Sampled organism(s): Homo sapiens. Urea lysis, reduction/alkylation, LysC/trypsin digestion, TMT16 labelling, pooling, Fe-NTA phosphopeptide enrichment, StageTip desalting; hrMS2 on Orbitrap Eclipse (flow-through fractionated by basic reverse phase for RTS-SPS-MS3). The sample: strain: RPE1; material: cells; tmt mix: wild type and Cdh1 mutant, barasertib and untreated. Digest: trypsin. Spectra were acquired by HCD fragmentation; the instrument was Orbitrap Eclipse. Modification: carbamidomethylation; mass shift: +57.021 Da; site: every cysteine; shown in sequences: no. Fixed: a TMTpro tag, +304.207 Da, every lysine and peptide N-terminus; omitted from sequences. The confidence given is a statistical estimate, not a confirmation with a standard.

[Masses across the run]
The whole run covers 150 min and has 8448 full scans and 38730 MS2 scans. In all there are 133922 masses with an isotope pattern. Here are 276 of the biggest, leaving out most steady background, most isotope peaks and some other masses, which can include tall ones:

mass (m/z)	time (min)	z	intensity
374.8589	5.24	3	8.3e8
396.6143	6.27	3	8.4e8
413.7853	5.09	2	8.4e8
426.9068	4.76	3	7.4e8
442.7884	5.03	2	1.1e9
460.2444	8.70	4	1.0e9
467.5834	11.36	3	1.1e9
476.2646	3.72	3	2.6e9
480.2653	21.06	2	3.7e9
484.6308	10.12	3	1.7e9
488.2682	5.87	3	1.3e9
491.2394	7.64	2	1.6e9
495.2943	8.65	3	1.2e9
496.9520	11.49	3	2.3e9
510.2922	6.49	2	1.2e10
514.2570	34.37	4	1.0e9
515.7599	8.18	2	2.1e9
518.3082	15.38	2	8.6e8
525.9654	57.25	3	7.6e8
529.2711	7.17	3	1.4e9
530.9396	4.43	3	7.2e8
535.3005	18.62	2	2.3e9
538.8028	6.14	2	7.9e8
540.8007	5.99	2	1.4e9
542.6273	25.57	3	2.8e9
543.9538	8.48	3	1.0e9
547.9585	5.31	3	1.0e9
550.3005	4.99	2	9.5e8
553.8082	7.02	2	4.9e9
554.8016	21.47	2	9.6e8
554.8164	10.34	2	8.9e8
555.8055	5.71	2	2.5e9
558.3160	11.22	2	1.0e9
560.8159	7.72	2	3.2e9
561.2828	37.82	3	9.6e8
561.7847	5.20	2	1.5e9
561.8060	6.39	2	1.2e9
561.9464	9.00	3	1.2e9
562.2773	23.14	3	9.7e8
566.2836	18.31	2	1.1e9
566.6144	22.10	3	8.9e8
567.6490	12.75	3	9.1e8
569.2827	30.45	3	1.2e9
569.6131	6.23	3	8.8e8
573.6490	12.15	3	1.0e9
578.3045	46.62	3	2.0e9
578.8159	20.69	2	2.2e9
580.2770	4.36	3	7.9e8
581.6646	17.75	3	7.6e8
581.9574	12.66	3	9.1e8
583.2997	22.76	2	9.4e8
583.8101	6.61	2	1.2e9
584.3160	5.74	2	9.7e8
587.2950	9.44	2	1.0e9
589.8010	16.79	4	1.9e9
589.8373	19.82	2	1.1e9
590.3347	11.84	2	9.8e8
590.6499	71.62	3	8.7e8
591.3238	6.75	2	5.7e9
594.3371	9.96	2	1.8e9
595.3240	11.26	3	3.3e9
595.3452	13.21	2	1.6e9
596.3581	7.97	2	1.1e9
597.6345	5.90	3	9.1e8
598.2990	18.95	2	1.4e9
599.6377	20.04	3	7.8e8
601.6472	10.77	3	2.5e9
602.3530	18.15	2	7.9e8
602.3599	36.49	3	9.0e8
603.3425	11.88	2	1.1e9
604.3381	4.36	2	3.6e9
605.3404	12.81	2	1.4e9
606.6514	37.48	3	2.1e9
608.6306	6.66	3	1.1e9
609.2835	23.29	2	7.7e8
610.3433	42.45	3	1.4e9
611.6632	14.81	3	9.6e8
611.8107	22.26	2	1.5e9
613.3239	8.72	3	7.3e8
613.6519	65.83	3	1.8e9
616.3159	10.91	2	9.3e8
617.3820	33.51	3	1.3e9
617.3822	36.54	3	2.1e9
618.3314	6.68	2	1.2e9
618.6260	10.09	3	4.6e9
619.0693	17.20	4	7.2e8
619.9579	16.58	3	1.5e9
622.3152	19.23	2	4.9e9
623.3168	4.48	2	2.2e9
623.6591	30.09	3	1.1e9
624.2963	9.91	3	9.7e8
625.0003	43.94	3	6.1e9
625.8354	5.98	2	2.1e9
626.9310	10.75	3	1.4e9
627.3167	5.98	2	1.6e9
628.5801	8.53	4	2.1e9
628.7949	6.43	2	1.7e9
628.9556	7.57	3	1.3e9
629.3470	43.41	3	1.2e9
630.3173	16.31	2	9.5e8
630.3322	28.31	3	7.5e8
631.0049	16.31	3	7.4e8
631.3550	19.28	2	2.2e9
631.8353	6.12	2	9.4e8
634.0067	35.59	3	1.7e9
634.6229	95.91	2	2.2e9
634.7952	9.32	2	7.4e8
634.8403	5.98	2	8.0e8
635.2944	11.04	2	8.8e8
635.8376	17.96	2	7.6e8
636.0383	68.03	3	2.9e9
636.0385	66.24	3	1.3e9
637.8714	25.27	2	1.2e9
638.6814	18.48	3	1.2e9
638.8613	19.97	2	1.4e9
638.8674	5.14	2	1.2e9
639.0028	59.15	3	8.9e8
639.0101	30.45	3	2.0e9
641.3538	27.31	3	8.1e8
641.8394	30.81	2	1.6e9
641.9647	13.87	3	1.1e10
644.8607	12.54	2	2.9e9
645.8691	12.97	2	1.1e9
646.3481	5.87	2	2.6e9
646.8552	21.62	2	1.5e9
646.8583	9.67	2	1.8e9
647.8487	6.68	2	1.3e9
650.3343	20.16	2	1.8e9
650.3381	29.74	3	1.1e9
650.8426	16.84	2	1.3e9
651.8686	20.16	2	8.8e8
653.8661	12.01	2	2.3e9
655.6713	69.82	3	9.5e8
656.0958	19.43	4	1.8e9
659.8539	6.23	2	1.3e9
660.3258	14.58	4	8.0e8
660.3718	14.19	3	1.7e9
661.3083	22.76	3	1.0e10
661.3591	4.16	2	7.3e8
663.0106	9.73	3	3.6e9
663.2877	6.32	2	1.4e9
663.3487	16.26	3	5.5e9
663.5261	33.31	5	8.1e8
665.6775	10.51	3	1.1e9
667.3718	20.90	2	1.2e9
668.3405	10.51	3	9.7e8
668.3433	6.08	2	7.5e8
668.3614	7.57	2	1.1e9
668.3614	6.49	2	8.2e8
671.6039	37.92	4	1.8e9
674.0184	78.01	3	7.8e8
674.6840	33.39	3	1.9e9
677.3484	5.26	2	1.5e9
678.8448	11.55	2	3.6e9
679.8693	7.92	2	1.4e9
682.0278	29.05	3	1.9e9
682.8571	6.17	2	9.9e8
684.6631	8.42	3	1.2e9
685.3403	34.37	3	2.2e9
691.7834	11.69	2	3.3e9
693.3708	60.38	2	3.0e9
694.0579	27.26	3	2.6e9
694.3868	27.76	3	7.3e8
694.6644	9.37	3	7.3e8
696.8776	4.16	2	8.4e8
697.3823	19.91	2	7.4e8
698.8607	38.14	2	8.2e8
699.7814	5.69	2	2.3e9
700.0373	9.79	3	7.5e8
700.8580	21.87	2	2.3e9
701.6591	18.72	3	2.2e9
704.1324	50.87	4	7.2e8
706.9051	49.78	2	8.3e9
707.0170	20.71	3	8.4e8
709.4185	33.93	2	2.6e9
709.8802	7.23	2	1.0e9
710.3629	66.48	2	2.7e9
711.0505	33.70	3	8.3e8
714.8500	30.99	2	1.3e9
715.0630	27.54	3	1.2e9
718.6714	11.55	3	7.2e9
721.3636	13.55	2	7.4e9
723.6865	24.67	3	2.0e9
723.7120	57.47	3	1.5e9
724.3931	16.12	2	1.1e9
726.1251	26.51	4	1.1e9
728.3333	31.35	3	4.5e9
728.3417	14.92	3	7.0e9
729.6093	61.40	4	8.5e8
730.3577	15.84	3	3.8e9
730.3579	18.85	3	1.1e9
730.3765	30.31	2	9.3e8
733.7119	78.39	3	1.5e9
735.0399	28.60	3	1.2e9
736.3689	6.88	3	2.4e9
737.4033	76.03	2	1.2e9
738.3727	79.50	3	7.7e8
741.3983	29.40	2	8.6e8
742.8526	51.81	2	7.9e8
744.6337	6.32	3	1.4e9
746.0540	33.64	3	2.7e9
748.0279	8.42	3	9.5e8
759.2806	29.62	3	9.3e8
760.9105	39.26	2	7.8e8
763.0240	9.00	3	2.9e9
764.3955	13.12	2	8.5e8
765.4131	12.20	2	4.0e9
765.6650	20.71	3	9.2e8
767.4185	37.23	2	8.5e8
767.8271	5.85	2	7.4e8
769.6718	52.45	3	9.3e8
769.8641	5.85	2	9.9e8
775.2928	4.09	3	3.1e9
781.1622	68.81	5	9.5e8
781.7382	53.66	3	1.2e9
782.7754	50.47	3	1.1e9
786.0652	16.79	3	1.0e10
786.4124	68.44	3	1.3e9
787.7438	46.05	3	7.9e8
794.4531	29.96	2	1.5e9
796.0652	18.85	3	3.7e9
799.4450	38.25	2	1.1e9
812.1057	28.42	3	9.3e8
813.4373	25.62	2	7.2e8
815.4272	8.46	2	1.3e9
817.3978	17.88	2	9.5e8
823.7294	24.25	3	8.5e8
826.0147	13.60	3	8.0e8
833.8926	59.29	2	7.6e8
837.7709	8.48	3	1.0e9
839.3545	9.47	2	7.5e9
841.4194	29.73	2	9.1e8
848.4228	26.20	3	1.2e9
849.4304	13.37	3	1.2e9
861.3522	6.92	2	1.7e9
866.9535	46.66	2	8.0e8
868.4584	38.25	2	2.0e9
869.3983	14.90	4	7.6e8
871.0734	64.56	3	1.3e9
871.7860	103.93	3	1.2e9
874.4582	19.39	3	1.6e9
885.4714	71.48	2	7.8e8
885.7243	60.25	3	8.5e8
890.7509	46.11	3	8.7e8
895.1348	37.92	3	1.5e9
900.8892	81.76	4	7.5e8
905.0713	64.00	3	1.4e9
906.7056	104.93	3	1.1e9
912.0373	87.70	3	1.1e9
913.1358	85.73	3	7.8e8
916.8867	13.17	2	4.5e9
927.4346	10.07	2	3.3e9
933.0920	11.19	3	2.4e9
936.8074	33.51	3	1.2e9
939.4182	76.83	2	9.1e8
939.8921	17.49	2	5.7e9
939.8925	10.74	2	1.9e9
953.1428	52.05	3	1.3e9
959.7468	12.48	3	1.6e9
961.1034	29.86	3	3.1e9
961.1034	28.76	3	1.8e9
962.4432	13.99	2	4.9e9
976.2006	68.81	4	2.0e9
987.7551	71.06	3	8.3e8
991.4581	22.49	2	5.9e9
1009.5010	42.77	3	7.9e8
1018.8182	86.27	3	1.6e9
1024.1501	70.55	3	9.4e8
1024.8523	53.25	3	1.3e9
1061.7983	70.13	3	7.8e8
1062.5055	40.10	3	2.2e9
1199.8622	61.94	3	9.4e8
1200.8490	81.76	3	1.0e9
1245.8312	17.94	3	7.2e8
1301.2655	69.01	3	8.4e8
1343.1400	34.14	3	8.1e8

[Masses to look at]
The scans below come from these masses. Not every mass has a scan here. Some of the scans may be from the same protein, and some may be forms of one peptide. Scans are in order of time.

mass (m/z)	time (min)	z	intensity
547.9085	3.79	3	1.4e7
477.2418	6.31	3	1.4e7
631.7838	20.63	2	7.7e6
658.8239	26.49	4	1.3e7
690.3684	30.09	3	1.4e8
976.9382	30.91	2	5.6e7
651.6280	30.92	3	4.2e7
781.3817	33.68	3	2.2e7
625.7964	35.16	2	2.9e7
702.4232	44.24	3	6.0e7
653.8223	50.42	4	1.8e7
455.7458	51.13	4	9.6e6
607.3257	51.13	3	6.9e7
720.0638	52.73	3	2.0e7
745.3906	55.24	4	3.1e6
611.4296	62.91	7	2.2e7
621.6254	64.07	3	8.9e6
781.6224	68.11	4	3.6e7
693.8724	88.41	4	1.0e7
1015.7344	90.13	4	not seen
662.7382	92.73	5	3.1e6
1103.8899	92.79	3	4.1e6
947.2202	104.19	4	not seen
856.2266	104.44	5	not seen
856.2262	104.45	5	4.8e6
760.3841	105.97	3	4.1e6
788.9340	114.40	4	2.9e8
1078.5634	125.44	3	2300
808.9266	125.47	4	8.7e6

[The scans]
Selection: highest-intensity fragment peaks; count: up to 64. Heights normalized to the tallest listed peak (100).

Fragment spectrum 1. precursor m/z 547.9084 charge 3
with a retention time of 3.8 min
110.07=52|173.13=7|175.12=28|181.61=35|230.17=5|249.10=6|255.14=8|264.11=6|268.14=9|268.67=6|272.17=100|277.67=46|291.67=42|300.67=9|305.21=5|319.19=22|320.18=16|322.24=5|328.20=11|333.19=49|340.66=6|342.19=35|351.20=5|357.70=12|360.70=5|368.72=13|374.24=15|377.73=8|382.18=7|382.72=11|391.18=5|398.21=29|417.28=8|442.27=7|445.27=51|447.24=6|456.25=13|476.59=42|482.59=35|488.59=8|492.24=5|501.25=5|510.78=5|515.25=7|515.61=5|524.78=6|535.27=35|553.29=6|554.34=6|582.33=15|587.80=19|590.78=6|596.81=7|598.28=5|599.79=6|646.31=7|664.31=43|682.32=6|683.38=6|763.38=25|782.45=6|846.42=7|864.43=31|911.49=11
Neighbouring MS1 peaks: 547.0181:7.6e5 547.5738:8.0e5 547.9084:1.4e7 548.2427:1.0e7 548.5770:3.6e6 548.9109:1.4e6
ID: S[Phospho]AHTVEHGS[Phospho]PR (almost certain)
From: Scavenger receptor class F member 2 (SCARF2, Q96GP6)
Labelled peaks:
- imm(H), 110.07
- y1, 175.12
- y2-NH3, 255.14
- y5-H3PO4²⁺, 268.14
- y2, 272.17
- b3-H3PO4²⁺, 291.67
- whole tag, 305.21
- b3²⁺, 340.66
- b4-H3PO4²⁺, 342.19
- b4-H2O²⁺, 382.18
- b4²⁺, 391.18
- y4-H3PO4, 398.21
- b2-H3PO4, 445.27
- b6-H3PO4²⁺, 456.25
- y9-H3PO4²⁺, 501.25
- precursor-H3PO4³⁺, 515.25
- b7-H3PO4²⁺, 524.78
- y5-H3PO4, 535.27
- b8-H3PO4²⁺, 553.29
- b3-H3PO4, 582.33
- y6-H3PO4, 664.31
- b4-H3PO4, 683.38
- y7-H3PO4, 763.38
- b5-H3PO4, 782.45
- y8-H3PO4, 864.43
- b6-H3PO4, 911.49

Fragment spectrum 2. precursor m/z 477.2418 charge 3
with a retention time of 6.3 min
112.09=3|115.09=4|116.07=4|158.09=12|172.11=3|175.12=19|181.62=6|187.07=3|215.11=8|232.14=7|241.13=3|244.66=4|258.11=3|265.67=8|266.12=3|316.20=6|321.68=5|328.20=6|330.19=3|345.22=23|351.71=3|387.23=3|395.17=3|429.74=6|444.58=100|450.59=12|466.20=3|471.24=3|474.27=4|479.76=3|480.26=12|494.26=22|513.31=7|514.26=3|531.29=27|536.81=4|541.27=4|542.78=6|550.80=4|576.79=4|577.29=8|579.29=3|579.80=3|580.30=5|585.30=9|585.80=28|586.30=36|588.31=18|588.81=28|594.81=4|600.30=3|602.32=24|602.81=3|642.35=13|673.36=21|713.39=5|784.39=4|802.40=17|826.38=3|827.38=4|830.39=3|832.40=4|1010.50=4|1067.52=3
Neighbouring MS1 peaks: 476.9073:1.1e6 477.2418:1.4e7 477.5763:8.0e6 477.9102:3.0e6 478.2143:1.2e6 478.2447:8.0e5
ID: S[Phospho]REAAGELGR (almost certain)
From: Scavenger receptor class F member 2 (SCARF2, Q96GP6)
Labelled peaks:
- imm(R-NH3), 112.09
- y1-NH3, 158.09
- y1, 175.12
- internal-GE, 187.07
- y2-NH3, 215.11
- y2, 232.14
- internal-AGE, 258.11
- b2-H3PO4²⁺, 265.67
- y3-NH3, 328.20
- b3-H3PO4²⁺, 330.19
- y3, 345.22
- b6-H3PO4²⁺, 429.74
- precursor-H3PO4³⁺, 444.58
- precursor-H2O³⁺, 471.24
- y4, 474.27
- y9²⁺, 479.76
- b7-H3PO4²⁺, 494.26
- y5-NH3, 514.26
- y5, 531.29
- b8-H3PO4²⁺, 550.80
- y6-NH3, 585.30
- y6, 602.32
- y7, 673.36
- y8-H2O, 784.39
- y8, 802.40

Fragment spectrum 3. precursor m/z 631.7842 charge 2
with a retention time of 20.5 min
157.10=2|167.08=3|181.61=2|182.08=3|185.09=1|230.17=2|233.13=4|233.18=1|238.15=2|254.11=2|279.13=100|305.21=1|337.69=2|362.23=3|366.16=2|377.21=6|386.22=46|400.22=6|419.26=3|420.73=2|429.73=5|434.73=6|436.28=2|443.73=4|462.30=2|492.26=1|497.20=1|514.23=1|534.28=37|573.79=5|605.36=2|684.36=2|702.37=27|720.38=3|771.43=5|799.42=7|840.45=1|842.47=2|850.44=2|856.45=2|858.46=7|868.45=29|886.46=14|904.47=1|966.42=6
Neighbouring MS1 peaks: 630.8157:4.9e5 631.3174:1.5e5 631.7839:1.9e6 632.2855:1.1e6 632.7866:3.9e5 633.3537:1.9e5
ID: GGDVS[Phospho]PSPY (highly likely)
From: Cyclin-dependent kinase 13 (CDK13, Q14004)
Labelled peaks:
- internal-PS-CO, 157.10
- internal-PS-H2O, 167.08
- y1, 182.08
- internal-PS, 185.09
- y2, 279.13
- whole tag, 305.21
- b1, 362.23
- y3, 366.16
- b2, 419.26
- b3, 534.28
- b5-H3PO4, 702.37
- b6-H3PO4, 799.42
- b7-H3PO4, 886.46
- b7-H2O, 966.42

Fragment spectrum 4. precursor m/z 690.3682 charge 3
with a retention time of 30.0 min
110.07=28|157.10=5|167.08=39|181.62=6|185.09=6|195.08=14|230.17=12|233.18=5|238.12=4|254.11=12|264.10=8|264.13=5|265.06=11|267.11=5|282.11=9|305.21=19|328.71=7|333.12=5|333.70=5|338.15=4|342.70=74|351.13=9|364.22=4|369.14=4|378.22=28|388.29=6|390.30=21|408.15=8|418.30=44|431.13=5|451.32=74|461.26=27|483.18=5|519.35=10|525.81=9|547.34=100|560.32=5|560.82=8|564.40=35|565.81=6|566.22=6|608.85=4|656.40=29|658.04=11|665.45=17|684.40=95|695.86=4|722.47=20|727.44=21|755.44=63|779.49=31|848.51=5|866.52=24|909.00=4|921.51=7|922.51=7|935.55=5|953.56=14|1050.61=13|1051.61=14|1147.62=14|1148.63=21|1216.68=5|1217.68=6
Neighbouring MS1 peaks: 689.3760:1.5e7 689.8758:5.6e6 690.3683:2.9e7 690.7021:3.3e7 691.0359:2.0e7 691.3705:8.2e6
ID: IEHAPS[Phospho]PSSGGTLK (almost certain)
From: Cyclin-dependent kinase 13 (CDK13, Q14004)
Labelled peaks:
- imm(H), 110.07
- internal-PS-CO, 157.10
- internal-PS-H2O, 167.08
- internal-PS, 185.09
- internal-PS[Phospho], 265.06
- internal-EH, 267.11
- whole tag, 305.21
- b3-H2O²⁺, 333.70
- internal-EHA, 338.15
- b3²⁺, 342.70
- b4²⁺, 378.22
- a1, 390.30
- b1, 418.30
- y1, 451.32
- b6-H3PO4²⁺, 461.26
- a2, 519.35
- y8²⁺, 525.81
- b2, 547.34
- y9-H3PO4²⁺, 560.32
- y2, 564.40
- y10-H3PO4²⁺, 608.85
- a3, 656.40
- y3, 665.45
- b3, 684.40
- y4, 722.47
- a4, 727.44
- b4, 755.44
- y5, 779.49
- y6-H2O, 848.51
- y6, 866.52
- b6-H3PO4, 921.51
- b6-H3PO4 isotope, 922.51
- y7-H2O, 935.55
- y7, 953.56
- y8, 1050.61
- y8 isotope, 1051.61
- y10-H3PO4, 1216.68
- y10-H3PO4 isotope, 1217.68

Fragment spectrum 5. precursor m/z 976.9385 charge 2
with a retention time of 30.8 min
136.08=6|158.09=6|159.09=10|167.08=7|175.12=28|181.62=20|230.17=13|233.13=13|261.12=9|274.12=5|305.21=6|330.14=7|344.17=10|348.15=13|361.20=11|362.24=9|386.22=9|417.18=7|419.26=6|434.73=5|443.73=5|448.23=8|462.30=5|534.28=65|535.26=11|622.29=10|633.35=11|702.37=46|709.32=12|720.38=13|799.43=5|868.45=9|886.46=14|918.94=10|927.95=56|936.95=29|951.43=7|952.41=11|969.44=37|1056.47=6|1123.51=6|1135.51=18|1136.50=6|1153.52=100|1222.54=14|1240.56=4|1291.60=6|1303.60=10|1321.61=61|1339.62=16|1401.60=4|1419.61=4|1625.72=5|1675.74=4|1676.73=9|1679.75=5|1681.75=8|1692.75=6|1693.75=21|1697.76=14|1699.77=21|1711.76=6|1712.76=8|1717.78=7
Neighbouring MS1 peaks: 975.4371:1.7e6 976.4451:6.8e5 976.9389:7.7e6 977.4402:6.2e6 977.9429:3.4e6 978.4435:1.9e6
Relative to scan 3, the neutral mass is about 690.31 Da heavier. The peaks in common include that scan's b1, b2 and b3. Shifted by that mass: scan 3's y2 to 969.44 (y8 here), y3 to 1056.47 (y9 here).
ID: GGDVS[Phospho]PSPYSSSSWR (highly likely)
From: Cyclin-dependent kinase 13 (CDK13, Q14004)
Labelled peaks:
- imm(Y), 136.08
- y1-NH3, 158.09
- imm(W), 159.09
- y1, 175.12
- internal-PY-CO, 233.13
- internal-PY, 261.12
- internal-SW, 274.12
- whole tag, 305.21
- internal-SPY-H2O, 330.14
- y2-NH3, 344.17
- internal-SPY, 348.15
- y2, 361.20
- b1, 362.24
- b2, 419.26
- y3, 448.23
- b3, 534.28
- y4, 535.26
- y5, 622.29
- b4, 633.35
- b5-H3PO4, 702.37
- y6, 709.32
- b6-H3PO4, 799.43
- b7-H3PO4, 886.46
- precursor-H3PO4²⁺, 927.95
- y8-H2O, 951.43
- y8-NH3, 952.41
- y8, 969.44
- y9, 1056.47
- y10-H2O, 1135.51
- y10-NH3, 1136.50
- y10, 1153.52
- y11-H3PO4, 1222.54
- y12-H3PO4, 1321.61

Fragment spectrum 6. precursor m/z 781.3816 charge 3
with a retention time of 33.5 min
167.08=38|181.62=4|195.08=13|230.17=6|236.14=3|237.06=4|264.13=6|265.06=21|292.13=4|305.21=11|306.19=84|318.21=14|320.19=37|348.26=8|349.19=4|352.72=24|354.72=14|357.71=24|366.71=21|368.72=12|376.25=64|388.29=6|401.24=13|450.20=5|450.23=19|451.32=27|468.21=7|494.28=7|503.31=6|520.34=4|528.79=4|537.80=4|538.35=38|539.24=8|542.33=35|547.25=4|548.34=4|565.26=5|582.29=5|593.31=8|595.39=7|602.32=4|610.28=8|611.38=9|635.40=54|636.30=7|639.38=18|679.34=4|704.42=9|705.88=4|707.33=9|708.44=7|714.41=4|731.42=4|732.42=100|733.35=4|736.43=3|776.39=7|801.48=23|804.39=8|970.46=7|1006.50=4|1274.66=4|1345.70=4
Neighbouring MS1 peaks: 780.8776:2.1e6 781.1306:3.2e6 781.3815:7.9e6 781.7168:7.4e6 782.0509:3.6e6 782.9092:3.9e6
ID: APS[Phospho]PPPPGSEAAPS[Phospho]PSK (almost certain)
From: Scavenger receptor class F member 2 (SCARF2, Q96GP6)
Labelled peaks:
- whole tag, 305.21
- y3²⁺, 318.21
- a1, 348.26
- internal-PPPG, 349.19
- y4-H3PO4²⁺, 352.72
- b1, 376.25
- y5-H3PO4²⁺, 401.24
- y5²⁺, 450.23
- y1, 451.32
- internal-PPGSE, 468.21
- y2-H2O, 520.34
- y2, 538.35
- internal-PPGSEA, 539.24
- b3-H3PO4, 542.33
- internal-PPPGSE, 565.26
- y3, 635.40
- b4-H3PO4, 639.38
- y4-H3PO4, 704.42
- y12-H3PO4²⁺, 705.88
- b5-H3PO4, 736.43
- y5-H3PO4, 801.48
- b11-H3PO4, 1274.66
- b12-H3PO4, 1345.70

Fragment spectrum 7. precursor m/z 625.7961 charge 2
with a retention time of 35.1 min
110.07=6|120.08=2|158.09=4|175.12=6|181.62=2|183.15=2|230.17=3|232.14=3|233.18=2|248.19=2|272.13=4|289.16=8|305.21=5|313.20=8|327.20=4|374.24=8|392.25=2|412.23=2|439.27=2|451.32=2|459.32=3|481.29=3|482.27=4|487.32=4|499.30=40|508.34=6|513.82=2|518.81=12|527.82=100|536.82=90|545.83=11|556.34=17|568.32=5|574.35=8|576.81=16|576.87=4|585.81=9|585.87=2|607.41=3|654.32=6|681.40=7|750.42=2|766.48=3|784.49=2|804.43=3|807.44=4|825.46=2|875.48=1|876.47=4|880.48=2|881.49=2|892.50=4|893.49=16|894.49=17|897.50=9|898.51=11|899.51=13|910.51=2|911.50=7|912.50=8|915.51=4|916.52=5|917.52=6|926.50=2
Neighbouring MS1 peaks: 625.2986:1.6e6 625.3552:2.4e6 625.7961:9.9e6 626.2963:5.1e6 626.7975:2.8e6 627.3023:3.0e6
ID: S[Phospho]LS[Phospho]PLGGR (almost certain)
From: Cyclin-dependent kinase 13 (CDK13, Q14004)
Labelled peaks:
- y1-NH3, 158.09
- y1, 175.12
- y2, 232.14
- y3-NH3, 272.13
- y3, 289.16
- whole tag, 305.21
- y5-NH3, 482.27
- b2-H3PO4, 487.32
- y5, 499.30
- y6-H3PO4, 568.32
- precursor-H3PO4²⁺, 576.81
- b3-H3PO4, 654.32
- y7-H3PO4, 681.40

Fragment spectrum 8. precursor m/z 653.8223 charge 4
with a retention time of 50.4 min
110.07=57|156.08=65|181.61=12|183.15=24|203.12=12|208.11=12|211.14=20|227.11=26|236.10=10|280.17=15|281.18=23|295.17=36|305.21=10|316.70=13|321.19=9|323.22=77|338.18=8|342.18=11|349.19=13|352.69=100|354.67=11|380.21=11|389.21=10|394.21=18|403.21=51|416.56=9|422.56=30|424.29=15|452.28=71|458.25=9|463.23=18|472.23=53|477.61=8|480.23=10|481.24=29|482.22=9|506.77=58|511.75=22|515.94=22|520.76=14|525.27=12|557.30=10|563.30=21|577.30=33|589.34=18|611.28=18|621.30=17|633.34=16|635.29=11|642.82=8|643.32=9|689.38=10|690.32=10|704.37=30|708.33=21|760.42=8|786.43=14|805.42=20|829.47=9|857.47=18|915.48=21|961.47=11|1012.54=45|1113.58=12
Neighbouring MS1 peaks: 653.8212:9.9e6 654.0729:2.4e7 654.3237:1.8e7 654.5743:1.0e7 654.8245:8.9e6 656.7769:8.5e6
ID: unknown

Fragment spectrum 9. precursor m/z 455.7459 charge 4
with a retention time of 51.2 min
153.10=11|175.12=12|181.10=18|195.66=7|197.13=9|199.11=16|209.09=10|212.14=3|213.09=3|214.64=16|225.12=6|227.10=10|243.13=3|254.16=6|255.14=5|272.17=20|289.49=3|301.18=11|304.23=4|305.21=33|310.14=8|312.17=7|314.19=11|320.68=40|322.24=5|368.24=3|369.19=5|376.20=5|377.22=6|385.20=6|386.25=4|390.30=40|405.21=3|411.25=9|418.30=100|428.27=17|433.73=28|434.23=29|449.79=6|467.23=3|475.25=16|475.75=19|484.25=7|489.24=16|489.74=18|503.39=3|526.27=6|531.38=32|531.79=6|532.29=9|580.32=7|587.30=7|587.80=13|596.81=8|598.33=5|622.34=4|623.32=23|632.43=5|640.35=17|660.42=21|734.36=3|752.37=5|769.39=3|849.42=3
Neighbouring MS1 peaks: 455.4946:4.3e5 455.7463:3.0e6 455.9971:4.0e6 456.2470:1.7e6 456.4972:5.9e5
ID: ILELT[Phospho]PEPDRPR (almost certain)
From: Cyclin-dependent kinase 13 (CDK13, Q14004)
Labelled peaks:
- y1, 175.12
- internal-PE-CO, 199.11
- internal-PE-H2O, 209.09
- internal-PD, 213.09
- y3²⁺, 214.64
- internal-LE-H2O, 225.12
- internal-PE, 227.10
- internal-LE, 243.13
- y2-H2O, 254.16
- y2-NH3, 255.14
- y2, 272.17
- y7³⁺, 289.49
- whole tag, 305.21
- y5-NH3²⁺, 312.17
- y5²⁺, 320.68
- internal-PDR, 369.19
- y6-H2O²⁺, 376.20
- y6²⁺, 385.20
- a1, 390.30
- y3-NH3, 411.25
- b1, 418.30
- y3, 428.27
- y7²⁺, 433.73
- y7²⁺ isotope, 434.23
- y8-H3PO4²⁺, 475.25
- y8-H3PO4²⁺ isotope, 475.75
- a2, 503.39
- y4-NH3, 526.27
- b2, 531.38
- y9-H3PO4²⁺, 531.79
- y5-H2O, 622.34
- y5-NH3, 623.32
- a3, 632.43
- y5, 640.35
- b3, 660.42
- y6-NH3, 752.37
- y6, 769.39
- y7-NH3, 849.42

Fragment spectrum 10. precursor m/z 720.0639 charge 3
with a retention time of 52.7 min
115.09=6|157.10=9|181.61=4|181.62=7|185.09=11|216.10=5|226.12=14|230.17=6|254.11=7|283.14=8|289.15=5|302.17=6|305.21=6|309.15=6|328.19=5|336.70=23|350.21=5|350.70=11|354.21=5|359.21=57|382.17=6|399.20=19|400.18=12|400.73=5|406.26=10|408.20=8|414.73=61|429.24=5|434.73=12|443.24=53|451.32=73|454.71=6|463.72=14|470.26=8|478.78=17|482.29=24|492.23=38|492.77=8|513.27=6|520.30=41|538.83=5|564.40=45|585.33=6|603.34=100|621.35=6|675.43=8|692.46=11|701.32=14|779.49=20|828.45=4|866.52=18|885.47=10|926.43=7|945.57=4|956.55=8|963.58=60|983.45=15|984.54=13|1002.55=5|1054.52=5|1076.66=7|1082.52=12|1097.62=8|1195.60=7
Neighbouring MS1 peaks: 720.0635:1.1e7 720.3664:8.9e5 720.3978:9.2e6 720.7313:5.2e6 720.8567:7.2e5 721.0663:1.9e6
ID: TNT[Phospho]PQGVLPSSQLK (almost certain)
From: Cyclin-dependent kinase 13 (CDK13, Q14004)
Labelled peaks:
- internal-GV, 157.10
- internal-PS, 185.09
- internal-SQ, 216.10
- internal-PQ, 226.12
- internal-PQG, 283.14
- whole tag, 305.21
- internal-PSSQ, 400.18
- b1, 406.26
- y1, 451.32
- y6²⁺, 482.29
- internal-PSSQL, 513.27
- b2, 520.30
- y7²⁺, 538.83
- y2, 564.40
- b3-H3PO4, 603.34
- y3-NH3, 675.43
- y3, 692.46
- b3, 701.32
- y4, 779.49
- b5-H3PO4, 828.45
- y5, 866.52
- b6-H3PO4, 885.47
- b5, 926.43
- y6-H2O, 945.57
- y6, 963.58
- b6, 983.45
- b7-H3PO4, 984.54
- a7, 1054.52
- y7, 1076.66
- b7, 1082.52
- b8-H3PO4, 1097.62
- b8, 1195.60

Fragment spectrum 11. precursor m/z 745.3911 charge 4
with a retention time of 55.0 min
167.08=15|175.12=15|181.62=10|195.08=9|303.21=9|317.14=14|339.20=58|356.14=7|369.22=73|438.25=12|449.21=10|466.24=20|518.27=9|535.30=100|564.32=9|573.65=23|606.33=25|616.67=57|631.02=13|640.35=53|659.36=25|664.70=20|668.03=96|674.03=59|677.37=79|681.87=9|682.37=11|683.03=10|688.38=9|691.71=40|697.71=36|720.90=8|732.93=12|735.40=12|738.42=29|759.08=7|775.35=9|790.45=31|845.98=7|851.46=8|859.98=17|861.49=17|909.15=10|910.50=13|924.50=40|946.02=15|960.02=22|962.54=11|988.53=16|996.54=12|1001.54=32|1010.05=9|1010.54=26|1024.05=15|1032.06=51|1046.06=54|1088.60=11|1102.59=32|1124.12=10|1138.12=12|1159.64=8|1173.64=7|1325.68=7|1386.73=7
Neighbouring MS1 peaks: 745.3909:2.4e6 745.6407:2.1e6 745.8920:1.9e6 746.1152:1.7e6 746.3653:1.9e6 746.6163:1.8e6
ID: TRDPTPRPPGLPEEATALAAPS[Phospho]PPR (almost certain)
From: Scavenger receptor class F member 2 (SCARF2, Q96GP6)
Labelled peaks:
- y1, 175.12
- y5²⁺, 317.14
- b3²⁺, 339.20
- internal-PEE, 356.14
- y3, 369.22
- b5²⁺, 438.25
- y5-H3PO4, 535.30
- b13³⁺, 573.65
- y6-H3PO4, 606.33
- b14³⁺, 616.67
- b15³⁺, 640.35
- b16³⁺, 674.03
- y7-H3PO4, 677.37
- b10-NH3²⁺, 681.87
- b10-NH3²⁺ isotope, 682.37
- b17³⁺, 697.71
- precursor-H3PO4⁴⁺, 720.90
- b18³⁺, 735.40
- b11-NH3²⁺, 738.42
- b19³⁺, 759.08
- y7, 775.35
- y8-H3PO4, 790.45
- b13-NH3²⁺, 851.46
- b13²⁺, 859.98
- y9-H3PO4, 861.49
- b14²⁺, 924.50
- b15²⁺, 960.02
- y10-H3PO4, 962.54
- b16-H2O²⁺, 1001.54
- b16²⁺, 1010.54
- b17²⁺, 1046.06
- b18²⁺, 1102.59
- b19²⁺, 1138.12
- b20²⁺, 1173.64

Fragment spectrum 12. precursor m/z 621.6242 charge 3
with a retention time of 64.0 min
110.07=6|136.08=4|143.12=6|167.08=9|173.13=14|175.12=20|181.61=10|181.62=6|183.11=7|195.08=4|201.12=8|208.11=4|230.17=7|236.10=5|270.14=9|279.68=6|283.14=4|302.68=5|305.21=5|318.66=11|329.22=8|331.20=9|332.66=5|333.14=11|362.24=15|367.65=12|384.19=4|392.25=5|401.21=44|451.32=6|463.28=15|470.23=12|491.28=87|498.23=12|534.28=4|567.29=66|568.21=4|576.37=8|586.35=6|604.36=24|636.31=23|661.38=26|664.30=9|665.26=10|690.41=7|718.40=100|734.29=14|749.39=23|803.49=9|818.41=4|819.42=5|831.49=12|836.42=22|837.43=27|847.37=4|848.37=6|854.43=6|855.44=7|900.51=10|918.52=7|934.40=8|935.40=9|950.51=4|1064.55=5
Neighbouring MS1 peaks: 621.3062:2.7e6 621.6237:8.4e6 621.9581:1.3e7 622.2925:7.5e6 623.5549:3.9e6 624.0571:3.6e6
ID: GEIGGLSLS[Phospho]PS[Phospho]PER (almost certain)
From: Scavenger receptor class F member 2 (SCARF2, Q96GP6)
Labelled peaks:
- internal-LS-CO, 173.13
- y1, 175.12
- internal-LS-H2O, 183.11
- internal-LS, 201.12
- whole tag, 305.21
- y5²⁺, 333.14
- b1, 362.24
- y6-H3PO4²⁺, 367.65
- y3-NH3, 384.19
- y3, 401.21
- a2, 463.28
- y4-H3PO4, 470.23
- b2, 491.28
- y5-H3PO4, 567.29
- y4, 568.21
- a3, 576.37
- b3-H2O, 586.35
- b3, 604.36
- b4, 661.38
- y5, 665.26
- a5, 690.41
- b5, 718.40
- y6-H3PO4, 734.29
- a6, 803.49
- b6, 831.49
- y7-H3PO4, 847.37
- b7-H2O, 900.51
- b7, 918.52
- y8-H3PO4, 934.40

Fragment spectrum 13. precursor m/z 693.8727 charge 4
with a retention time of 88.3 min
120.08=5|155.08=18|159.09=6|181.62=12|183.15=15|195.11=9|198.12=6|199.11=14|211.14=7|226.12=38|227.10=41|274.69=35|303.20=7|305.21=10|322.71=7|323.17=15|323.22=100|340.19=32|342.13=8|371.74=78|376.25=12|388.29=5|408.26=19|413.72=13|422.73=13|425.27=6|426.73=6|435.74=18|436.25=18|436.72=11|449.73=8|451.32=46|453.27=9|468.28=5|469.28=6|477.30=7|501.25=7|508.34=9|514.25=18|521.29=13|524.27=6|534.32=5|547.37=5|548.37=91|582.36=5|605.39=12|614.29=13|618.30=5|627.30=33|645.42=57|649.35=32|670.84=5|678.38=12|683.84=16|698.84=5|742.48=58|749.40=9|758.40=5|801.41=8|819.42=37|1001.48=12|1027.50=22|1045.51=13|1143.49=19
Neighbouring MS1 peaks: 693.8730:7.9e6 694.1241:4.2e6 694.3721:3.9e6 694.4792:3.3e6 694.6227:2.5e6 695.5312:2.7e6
ID: ATGDTS[Phospho]PEPELLPGAPLPPPK (about even); or ATGDT[Phospho]SPEPELLPGAPLPPPK (about even)
From: Eukaryotic translation initiation factor 3 subunit G (EIF3G, O75821)
Labelled peaks under the best match:
- internal-PG, 155.08
- internal-LP-CO, 183.15
- internal-PP, 195.11
- internal-PE-CO, 199.11
- internal-LP, 211.14
- internal-PGA, 226.12
- internal-PE, 227.10
- y2²⁺, 274.69
- whole tag, 305.21
- internal-PGAP, 323.17
- y3²⁺, 323.22
- internal-PEL, 340.19
- y4²⁺, 371.74
- b1, 376.25
- internal-PGAPL, 436.25
- y1, 451.32
- internal-PELL, 453.27
- b2, 477.30
- b3, 534.32
- y2, 548.37
- y3, 645.42
- b4, 649.35
- y4, 742.48
- b6-H3PO4, 819.42
- b8-H3PO4, 1045.51
- b8, 1143.49

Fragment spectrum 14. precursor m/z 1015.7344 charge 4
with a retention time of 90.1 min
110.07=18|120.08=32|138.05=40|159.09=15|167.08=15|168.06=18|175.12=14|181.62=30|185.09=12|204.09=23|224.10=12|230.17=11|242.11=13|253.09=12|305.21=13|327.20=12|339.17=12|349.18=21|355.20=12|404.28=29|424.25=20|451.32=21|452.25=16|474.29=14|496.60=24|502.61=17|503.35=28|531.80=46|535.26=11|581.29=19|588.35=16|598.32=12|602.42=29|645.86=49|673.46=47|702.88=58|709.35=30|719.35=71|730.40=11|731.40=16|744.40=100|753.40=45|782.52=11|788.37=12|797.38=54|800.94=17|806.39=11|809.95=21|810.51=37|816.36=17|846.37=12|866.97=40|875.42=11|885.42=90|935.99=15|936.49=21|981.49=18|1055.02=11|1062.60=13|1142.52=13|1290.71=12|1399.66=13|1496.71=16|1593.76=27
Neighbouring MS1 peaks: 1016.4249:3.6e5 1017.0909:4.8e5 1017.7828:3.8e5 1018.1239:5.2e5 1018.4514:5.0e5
ID: VVVAHHDLDNTLNCSFLEPPSGLEQPS[Phospho]PSWSSR (almost certain)
From: Scavenger receptor class F member 2 (SCARF2, Q96GP6)
Labelled peaks:
- imm(H), 110.07
- imm(F), 120.08
- imm(W), 159.09
- internal-PS-H2O, 167.08
- y1, 175.12
- internal-PS, 185.09
- internal-PSG-H2O, 224.10
- internal-PSG, 242.11
- internal-HD, 253.09
- whole tag, 305.21
- internal-PPSG, 339.17
- y3, 349.18
- internal-PSGL, 355.20
- b1, 404.28
- internal-PPSGL, 452.25
- b6²⁺, 474.29
- b11³⁺, 502.61
- b2, 503.35
- b7²⁺, 531.80
- y4, 535.26
- internal-PPSGLE, 581.29
- b8²⁺, 588.35
- b3, 602.42
- b9²⁺, 645.86
- b4, 673.46
- b10²⁺, 702.88
- y6, 719.35
- b11-H2O²⁺, 744.40
- b11²⁺, 753.40
- a5, 782.52
- y7-H3PO4, 788.37
- y15-H3PO4²⁺, 797.38
- b12-H2O²⁺, 800.94
- b12²⁺, 809.95
- b5, 810.51
- y15²⁺, 846.37
- b13²⁺, 866.97
- y8-H3PO4, 885.42
- b15-H2O²⁺, 981.49
- b16-H2O²⁺, 1055.02
- b7, 1062.60
- y10-H3PO4, 1142.52
- b9, 1290.71
- y13-H3PO4, 1399.66
- y14-H3PO4, 1496.71
- y15-H3PO4, 1593.76

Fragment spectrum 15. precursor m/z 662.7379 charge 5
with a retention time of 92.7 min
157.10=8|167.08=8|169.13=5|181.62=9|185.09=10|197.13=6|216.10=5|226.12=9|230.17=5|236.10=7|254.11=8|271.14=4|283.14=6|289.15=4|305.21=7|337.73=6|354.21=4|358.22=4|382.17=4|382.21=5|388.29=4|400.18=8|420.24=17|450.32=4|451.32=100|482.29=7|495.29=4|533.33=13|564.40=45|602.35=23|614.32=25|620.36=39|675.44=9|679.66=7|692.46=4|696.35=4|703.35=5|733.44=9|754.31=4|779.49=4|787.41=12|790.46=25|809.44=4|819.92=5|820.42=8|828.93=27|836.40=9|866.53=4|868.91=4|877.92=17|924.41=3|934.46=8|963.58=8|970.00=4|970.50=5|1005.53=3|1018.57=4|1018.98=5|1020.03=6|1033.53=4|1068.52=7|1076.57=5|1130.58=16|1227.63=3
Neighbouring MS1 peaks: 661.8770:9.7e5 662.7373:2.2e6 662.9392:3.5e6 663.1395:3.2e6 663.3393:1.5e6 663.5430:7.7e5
Compared with scan 10, the neutral mass is about 1151.48 Da heavier. The peaks in common include that scan's y1, y2, y3, y4, y5, y6 and y6²⁺.
ID: DLSLGLDDS[Phospho]RTNT[Phospho]PQGVLPSSQLK (more likely than not); or DLSLGLDDSRT[Phospho]NT[Phospho]PQGVLPSSQLK (less likely)
From: Cyclin-dependent kinase 13 (CDK13, Q14004)
Labelled peaks under the best match:
- internal-GV, 157.10
- internal-PS-H2O, 167.08
- internal-PS, 185.09
- internal-TN, 216.10
- internal-PQ, 226.12
- internal-PQG, 283.14
- whole tag, 305.21
- internal-PQGV, 382.21
- internal-PSSQ, 400.18
- b1, 420.24
- y1, 451.32
- y6²⁺, 482.29
- internal-PQGVL, 495.29
- b2, 533.33
- y2, 564.40
- b3-H2O, 602.35
- b3, 620.36
- y3-NH3, 675.44
- y3, 692.46
- b4, 733.44
- y4, 779.49
- b12-H3PO4²⁺, 787.41
- b5, 790.46
- b12²⁺, 836.40
- y5, 866.53
- b13-H3PO4²⁺, 877.92
- y6, 963.58
- y15²⁺, 1005.53
- b7, 1018.57
- b16-H3PO4²⁺, 1018.98
- b17-H3PO4²⁺, 1068.52

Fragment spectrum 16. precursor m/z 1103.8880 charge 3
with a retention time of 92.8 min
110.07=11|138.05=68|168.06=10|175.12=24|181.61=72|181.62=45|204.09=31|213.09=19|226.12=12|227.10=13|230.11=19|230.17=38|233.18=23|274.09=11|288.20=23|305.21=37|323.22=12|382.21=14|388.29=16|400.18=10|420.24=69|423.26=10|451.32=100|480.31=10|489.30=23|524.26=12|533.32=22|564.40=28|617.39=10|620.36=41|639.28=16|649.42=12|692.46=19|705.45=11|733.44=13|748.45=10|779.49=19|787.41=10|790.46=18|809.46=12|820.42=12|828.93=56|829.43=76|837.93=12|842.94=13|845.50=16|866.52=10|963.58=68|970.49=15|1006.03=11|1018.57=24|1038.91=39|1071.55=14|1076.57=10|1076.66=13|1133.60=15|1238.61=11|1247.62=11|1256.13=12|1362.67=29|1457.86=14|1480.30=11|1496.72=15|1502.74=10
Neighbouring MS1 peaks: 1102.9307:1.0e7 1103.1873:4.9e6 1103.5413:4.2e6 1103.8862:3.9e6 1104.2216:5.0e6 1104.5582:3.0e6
Compared with scan 10, the neutral mass is about 1151.47 Da heavier. Recurring here: scan 10's y1, y2, y3, y4, y5, y6 and y7.
ID: DLSLGLDDS[Phospho]RTNT[Phospho]PQGVLPSSQLK (more likely than not); or DLSLGLDDSRT[Phospho]NT[Phospho]PQGVLPSSQLK (less likely)
From: Cyclin-dependent kinase 13 (CDK13, Q14004)
Labelled peaks under the best match:
- whole tag, 305.21
- internal-PQGV, 382.21
- internal-PSSQ, 400.18
- b1, 420.24
- y1, 451.32
- b2, 533.32
- y2, 564.40
- b3, 620.36
- y3, 692.46
- a4, 705.45
- b4, 733.44
- y4, 779.49
- b12-H3PO4²⁺, 787.41
- b5, 790.46
- y5, 866.52
- y6, 963.58
- b7, 1018.57
- y7, 1076.66
- b8, 1133.60
- y11, 1457.86

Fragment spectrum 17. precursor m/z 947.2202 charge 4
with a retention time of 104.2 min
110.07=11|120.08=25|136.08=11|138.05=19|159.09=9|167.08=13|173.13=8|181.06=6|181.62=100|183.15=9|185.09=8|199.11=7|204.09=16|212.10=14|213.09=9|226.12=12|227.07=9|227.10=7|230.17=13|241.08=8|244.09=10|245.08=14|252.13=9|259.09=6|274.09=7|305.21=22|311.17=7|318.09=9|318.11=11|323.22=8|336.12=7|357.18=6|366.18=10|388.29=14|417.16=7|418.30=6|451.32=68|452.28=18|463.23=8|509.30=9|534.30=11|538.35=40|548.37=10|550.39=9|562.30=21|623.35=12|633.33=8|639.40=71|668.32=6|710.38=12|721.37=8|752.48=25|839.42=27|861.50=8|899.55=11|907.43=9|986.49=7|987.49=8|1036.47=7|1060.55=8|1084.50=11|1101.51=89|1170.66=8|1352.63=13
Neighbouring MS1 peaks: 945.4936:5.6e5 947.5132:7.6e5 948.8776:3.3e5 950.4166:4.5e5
ID: FGNSEFDPPGPNVATTTVSDDVSM[Oxidation]TFITSK (highly likely)
From: Eukaryotic translation initiation factor 3 subunit G (EIF3G, O75821)
Labelled peaks:
- imm(F), 120.08
- internal-DP-CO, 185.09
- internal-PN, 212.10
- internal-DP, 213.09
- internal-PPG, 252.13
- whole tag, 305.21
- internal-PNV, 311.17
- internal-SDD, 318.09
- internal-SM[Oxidation]T-H2O, 318.11
- internal-SM[Oxidation]T, 336.12
- internal-PGPN, 366.18
- internal-VSDD, 417.16
- y1, 451.32
- b1, 452.28
- internal-PPGPN, 463.23
- b2, 509.30
- y2, 538.35
- internal-PPGPNV, 562.30
- b3, 623.35
- y3, 639.40
- b4, 710.38
- y4, 752.48
- b5, 839.42
- y5, 899.55
- b6, 986.49
- b6 isotope, 987.49
- b7, 1101.51
- y8-CH4SO, 1170.66
- b10, 1352.63

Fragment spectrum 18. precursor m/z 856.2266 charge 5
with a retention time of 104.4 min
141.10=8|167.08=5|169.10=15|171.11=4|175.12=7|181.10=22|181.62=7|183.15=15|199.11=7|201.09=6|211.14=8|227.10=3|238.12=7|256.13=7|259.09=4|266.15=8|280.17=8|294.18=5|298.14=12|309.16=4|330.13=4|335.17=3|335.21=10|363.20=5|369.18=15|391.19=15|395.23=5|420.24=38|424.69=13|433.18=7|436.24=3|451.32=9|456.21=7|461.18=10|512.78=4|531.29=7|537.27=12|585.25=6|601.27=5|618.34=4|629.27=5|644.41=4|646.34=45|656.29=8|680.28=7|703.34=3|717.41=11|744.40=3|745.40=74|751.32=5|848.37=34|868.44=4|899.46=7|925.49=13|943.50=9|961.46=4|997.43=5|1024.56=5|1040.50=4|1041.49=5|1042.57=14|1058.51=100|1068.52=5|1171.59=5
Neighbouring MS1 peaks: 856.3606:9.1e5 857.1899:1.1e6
ID: DPEVPTVPAEAPAPS[Phospho]PVPLTTPASAEEAIPLPASSDSER (about even); or DPEVPTVPAEAPAPSPVPLTT[Phospho]PASAEEAIPLPASSDSER (less likely); or DPEVPTVPAEAPAPSPVPLTTPAS[Phospho]AEEAIPLPASSDSER (less likely); or DPEVPTVPAEAPAPSPVPLT[Phospho]TPASAEEAIPLPASSDSER (less likely)
From: Scavenger receptor class F member 2 (SCARF2, Q96GP6)
Labelled peaks under the best match:
- internal-PA-CO, 141.10
- internal-PA, 169.10
- internal-PT-CO, 171.11
- y1, 175.12
- internal-PT-H2O, 181.10
- internal-PL-CO, 183.15
- internal-PT, 199.11
- internal-AE, 201.09
- internal-PL, 211.14
- internal-PE, 227.10
- internal-PAS-H2O, 238.12
- internal-PAS, 256.13
- internal-EE, 259.09
- internal-PAP, 266.15
- internal-PVP, 294.18
- internal-PAE, 298.14
- internal-AEE, 330.13
- internal-PAEA, 369.18
- y3, 391.19
- internal-PTVP, 395.23
- b1, 420.24
- y8²⁺, 424.69
- internal-PASAE, 456.21
- internal-PS[Phospho]PV, 461.18
- internal-PAEAPA, 537.27
- internal-PASAEE, 585.25
- a3, 618.34
- internal-PAPS[Phospho]PV, 629.27
- b3, 646.34
- y6, 680.28
- a4, 717.41
- b4, 745.40
- y7, 751.32
- y8, 848.37
- b6-H2O, 925.49
- b6, 943.50
- y9, 961.46
- b7-H2O, 1024.56
- y10-H2O, 1040.50
- y10-NH3, 1041.49
- b7, 1042.57
- y10, 1058.51
- y11, 1171.59

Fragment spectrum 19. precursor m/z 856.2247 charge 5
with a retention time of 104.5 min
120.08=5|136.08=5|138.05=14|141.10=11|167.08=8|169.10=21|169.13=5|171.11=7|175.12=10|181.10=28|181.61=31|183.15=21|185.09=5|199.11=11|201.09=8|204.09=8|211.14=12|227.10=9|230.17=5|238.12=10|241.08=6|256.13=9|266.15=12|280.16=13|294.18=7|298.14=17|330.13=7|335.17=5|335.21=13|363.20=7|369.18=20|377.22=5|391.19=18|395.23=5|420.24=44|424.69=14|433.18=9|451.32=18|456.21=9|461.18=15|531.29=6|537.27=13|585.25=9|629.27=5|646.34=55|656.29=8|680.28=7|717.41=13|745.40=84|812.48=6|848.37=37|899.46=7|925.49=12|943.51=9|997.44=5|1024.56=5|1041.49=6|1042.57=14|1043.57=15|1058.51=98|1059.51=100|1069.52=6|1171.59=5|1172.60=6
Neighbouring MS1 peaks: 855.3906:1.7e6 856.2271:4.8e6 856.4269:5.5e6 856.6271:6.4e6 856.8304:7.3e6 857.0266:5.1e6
ID: DPEVPTVPAEAPAPS[Phospho]PVPLTTPASAEEAIPLPASSDSER (about even); or DPEVPTVPAEAPAPSPVPLTT[Phospho]PASAEEAIPLPASSDSER (less likely); or DPEVPTVPAEAPAPSPVPLTTPAS[Phospho]AEEAIPLPASSDSER (less likely); or DPEVPTVPAEAPAPSPVPLT[Phospho]TPASAEEAIPLPASSDSER (less likely)
From: Scavenger receptor class F member 2 (SCARF2, Q96GP6)
Labelled peaks under the best match:
- internal-PA-CO, 141.10
- internal-PA, 169.10
- internal-PT-CO, 171.11
- y1, 175.12
- internal-PT-H2O, 181.10
- internal-PL-CO, 183.15
- internal-PT, 199.11
- internal-AE, 201.09
- internal-PL, 211.14
- internal-PE, 227.10
- internal-PAS-H2O, 238.12
- internal-PAS, 256.13
- internal-PAP, 266.15
- internal-PVP, 294.18
- internal-PAE, 298.14
- internal-AEE, 330.13
- internal-PAEA, 369.18
- y3, 391.19
- internal-PTVP, 395.23
- b1, 420.24
- y8²⁺, 424.69
- internal-PASAE, 456.21
- internal-PS[Phospho]PV, 461.18
- internal-PAEAPA, 537.27
- internal-PASAEE, 585.25
- internal-PAPS[Phospho]PV, 629.27
- b3, 646.34
- y6, 680.28
- a4, 717.41
- b4, 745.40
- y8, 848.37
- b6-H2O, 925.49
- b6, 943.51
- b7-H2O, 1024.56
- b7, 1042.57
- b7 isotope, 1043.57
- y10, 1058.51
- y10 isotope, 1059.51
- y11, 1171.59
- y11 isotope, 1172.60

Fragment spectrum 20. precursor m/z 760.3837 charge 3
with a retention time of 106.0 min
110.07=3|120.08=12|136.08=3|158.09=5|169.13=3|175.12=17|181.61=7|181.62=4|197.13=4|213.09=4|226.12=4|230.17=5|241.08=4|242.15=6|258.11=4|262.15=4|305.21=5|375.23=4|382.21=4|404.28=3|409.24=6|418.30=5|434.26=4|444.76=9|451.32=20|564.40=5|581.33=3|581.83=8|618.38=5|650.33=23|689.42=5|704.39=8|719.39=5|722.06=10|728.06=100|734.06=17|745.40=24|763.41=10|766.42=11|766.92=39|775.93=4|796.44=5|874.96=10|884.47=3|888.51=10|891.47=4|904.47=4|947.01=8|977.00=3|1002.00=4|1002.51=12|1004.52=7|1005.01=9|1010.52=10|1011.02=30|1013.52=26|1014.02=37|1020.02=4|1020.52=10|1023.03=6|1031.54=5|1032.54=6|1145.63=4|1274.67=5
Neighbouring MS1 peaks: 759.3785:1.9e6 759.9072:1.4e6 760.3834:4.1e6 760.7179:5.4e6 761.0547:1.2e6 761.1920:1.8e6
ID: ETDLQELFRPFGS[Phospho]ISR (highly likely)
From: Eukaryotic translation initiation factor 3 subunit G (EIF3G, O75821)
Labelled peaks:
- imm(F), 120.08
- y1-NH3, 158.09
- y1, 175.12
- y2, 262.15
- whole tag, 305.21
- y3, 375.23
- b1, 434.26
- y10-H3PO4²⁺, 581.33
- b3, 650.33
- b4-H2O, 745.40
- b4, 763.41
- y13-H3PO4²⁺, 766.42
- b5, 891.47
- b6-H2O, 1002.51
- b6, 1020.52

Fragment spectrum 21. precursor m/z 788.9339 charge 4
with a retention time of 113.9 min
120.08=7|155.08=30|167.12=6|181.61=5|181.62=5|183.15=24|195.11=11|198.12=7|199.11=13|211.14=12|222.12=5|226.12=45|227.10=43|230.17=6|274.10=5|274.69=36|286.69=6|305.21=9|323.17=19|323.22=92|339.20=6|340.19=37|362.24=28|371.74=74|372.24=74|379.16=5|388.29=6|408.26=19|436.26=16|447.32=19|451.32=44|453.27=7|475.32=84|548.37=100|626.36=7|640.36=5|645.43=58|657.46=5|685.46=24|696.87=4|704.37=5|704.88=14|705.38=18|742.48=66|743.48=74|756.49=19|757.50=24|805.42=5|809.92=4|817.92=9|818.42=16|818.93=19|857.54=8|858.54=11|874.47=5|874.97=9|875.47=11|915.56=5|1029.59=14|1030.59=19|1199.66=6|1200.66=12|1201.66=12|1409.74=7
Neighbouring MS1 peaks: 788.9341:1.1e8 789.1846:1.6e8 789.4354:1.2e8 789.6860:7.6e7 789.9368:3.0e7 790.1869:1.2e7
ID: GIPLATGDTS[Phospho]PEPELLPGAPLPPPK (more likely than not); or GIPLATGDT[Phospho]SPEPELLPGAPLPPPK (less likely)
From: Eukaryotic translation initiation factor 3 subunit G (EIF3G, O75821)
Labelled peaks under the best match:
- internal-PG, 155.08
- internal-PP-CO, 167.12
- internal-IP-CO, 183.15
- internal-PP, 195.11
- internal-PE-CO, 199.11
- internal-IP, 211.14
- internal-PGA, 226.12
- internal-PE, 227.10
- internal-TGD, 274.10
- y2²⁺, 274.69
- whole tag, 305.21
- internal-PGAP, 323.17
- y3²⁺, 323.22
- internal-LPGA, 339.20
- internal-PEL, 340.19
- b1, 362.24
- y4²⁺, 371.74
- internal-PGAPL, 436.26
- a2, 447.32
- y1, 451.32
- internal-PELL, 453.27
- b2, 475.32
- y2, 548.37
- y3, 645.43
- a4, 657.46
- b4, 685.46
- y4, 742.48
- b5, 756.49
- b6, 857.54
- b8, 1029.59
- b10-H3PO4, 1199.66

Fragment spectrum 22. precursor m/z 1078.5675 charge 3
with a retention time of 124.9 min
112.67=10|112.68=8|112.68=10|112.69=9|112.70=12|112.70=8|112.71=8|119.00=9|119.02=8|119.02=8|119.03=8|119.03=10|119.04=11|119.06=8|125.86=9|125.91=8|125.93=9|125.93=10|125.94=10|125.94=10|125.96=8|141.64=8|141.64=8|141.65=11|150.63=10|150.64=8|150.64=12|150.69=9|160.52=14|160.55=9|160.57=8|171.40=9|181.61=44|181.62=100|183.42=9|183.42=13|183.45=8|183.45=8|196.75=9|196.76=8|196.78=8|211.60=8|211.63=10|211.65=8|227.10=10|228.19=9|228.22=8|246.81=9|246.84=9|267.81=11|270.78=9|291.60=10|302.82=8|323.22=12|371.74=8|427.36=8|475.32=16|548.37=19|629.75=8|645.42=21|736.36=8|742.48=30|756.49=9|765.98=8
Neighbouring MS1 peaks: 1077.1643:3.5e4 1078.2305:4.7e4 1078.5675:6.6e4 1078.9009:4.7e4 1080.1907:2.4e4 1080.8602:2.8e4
ID: GIPLAT[Phospho]GDTS[Phospho]PEPELLPGAPLPPPK picked at isotope +1 (less likely); or GIPLATGDT[Phospho]S[Phospho]PEPELLPGAPLPPPK picked at isotope +1 (less likely); or GIPLAT[Phospho]GDT[Phospho]SPEPELLPGAPLPPPK picked at isotope +1 (less likely)
From: Eukaryotic translation initiation factor 3 subunit G (EIF3G, O75821), if the peptide is right
Labelled peaks under the best match:
- y3²⁺, 323.22
- y4²⁺, 371.74
- b2, 475.32
- y2, 548.37
- y3, 645.42
- y4, 742.48
- b5, 756.49

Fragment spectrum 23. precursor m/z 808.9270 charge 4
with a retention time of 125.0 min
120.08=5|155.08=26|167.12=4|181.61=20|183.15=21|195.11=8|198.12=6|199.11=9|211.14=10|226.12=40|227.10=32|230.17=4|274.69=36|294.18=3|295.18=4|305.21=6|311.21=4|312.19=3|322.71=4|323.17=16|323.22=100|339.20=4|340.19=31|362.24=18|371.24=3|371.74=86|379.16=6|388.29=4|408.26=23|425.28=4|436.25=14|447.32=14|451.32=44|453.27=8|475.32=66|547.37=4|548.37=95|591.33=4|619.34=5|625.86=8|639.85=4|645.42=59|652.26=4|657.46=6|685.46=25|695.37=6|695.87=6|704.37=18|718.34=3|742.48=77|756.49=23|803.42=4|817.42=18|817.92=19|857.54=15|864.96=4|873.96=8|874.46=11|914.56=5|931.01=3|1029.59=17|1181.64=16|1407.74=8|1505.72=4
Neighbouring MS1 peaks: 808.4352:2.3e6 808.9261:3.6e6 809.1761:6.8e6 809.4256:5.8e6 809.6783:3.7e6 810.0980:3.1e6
ID: GIPLATGDT[Phospho]S[Phospho]PEPELLPGAPLPPPK (almost certain)
From: Eukaryotic translation initiation factor 3 subunit G (EIF3G, O75821)
Labelled peaks:
- internal-PG, 155.08
- internal-PP-CO, 167.12
- internal-IP-CO, 183.15
- internal-PP, 195.11
- internal-PE-CO, 199.11
- internal-IP, 211.14
- internal-PGA, 226.12
- internal-PE, 227.10
- y2²⁺, 274.69
- whole tag, 305.21
- internal-PGAP, 323.17
- y3²⁺, 323.22
- internal-LPGA, 339.20
- internal-PEL, 340.19
- b1, 362.24
- y4²⁺, 371.74
- internal-PGAPL, 436.25
- a2, 447.32
- y1, 451.32
- internal-PELL, 453.27
- b2, 475.32
- y2, 548.37
- y3, 645.42
- a4, 657.46
- b4, 685.46
- y4, 742.48
- b5, 756.49
- b6, 857.54
- b7, 914.56
- b8, 1029.59
- b12-H3PO4, 1505.72

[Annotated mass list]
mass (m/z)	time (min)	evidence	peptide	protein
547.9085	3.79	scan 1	S[Phospho]AHTVEHGS[Phospho]PR	SCARF2
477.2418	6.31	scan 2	S[Phospho]REAAGELGR	SCARF2
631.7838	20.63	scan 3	GGDVS[Phospho]PSPY	CDK13
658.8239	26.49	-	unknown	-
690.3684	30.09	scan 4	IEHAPS[Phospho]PSSGGTLK	CDK13
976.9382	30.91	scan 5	GGDVS[Phospho]PSPYSSSSWR	CDK13
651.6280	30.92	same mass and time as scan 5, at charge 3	GGDVS[Phospho]PSPYSSSSWR	CDK13
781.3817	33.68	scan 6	APS[Phospho]PPPPGSEAAPS[Phospho]PSK	SCARF2
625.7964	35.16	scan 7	S[Phospho]LS[Phospho]PLGGR	CDK13
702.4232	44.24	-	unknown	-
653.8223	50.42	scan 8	unknown	-
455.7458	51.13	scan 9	ILELT[Phospho]PEPDRPR	CDK13
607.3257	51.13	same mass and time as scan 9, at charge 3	ILELT[Phospho]PEPDRPR	CDK13
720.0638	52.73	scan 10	TNT[Phospho]PQGVLPSSQLK	CDK13
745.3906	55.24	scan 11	TRDPTPRPPGLPEEATALAAPS[Phospho]PPR	SCARF2
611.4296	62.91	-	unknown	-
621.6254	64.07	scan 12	GEIGGLSLS[Phospho]PS[Phospho]PER	SCARF2
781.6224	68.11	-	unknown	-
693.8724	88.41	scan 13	ATGDTS[Phospho]PEPELLPGAPLPPPK (site uncertain)	EIF3G
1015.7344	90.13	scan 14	VVVAHHDLDNTLNCSFLEPPSGLEQPS[Phospho]PSWSSR	SCARF2
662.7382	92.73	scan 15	DLSLGLDDS[Phospho]RTNT[Phospho]PQGVLPSSQLK (site uncertain)	CDK13
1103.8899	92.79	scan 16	DLSLGLDDS[Phospho]RTNT[Phospho]PQGVLPSSQLK (site uncertain)	CDK13
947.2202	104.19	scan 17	FGNSEFDPPGPNVATTTVSDDVSM[Oxidation]TFITSK	EIF3G
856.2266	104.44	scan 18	DPEVPTVPAEAPAPS[Phospho]PVPLTTPASAEEAIPLPASSDSER (site uncertain)	SCARF2
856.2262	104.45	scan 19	DPEVPTVPAEAPAPS[Phospho]PVPLTTPASAEEAIPLPASSDSER (site uncertain)	SCARF2
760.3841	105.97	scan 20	ETDLQELFRPFGS[Phospho]ISR	EIF3G
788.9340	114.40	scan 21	GIPLATGDTS[Phospho]PEPELLPGAPLPPPK (site uncertain)	EIF3G
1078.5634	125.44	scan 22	GIPLAT[Phospho]GDTS[Phospho]PEPELLPGAPLPPPK picked at isotope +1 (only a guess)	EIF3G, if the peptide is right
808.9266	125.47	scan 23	GIPLATGDT[Phospho]S[Phospho]PEPELLPGAPLPPPK	EIF3G

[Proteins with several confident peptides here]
- Scans 1, 2, 6, 11, 12, 14, 18 and 19: 7 peptides of Scavenger receptor class F member 2 (SCARF2, Q96GP6). These scans cover residues 517-549, 577-615, 643-656, 685-701, 710-745 and 856-865 of its 871 residues.
- Scans 3, 4, 5, 7, 9, 10, 15 and 16: 7 peptides of Cyclin-dependent kinase 13 (CDK13, Q14004). These scans cover residues 315-322, 379-393, 520-533, 1046-1069 and 1242-1253 of its 1512 residues.
- Scans 13, 17, 20, 21 and 23: 4 peptides of Eukaryotic translation initiation factor 3 subunit G (EIF3G, O75821). These scans cover residues 33-57, 105-134 and 252-267 of its 320 residues. Scan 22 may belong here too.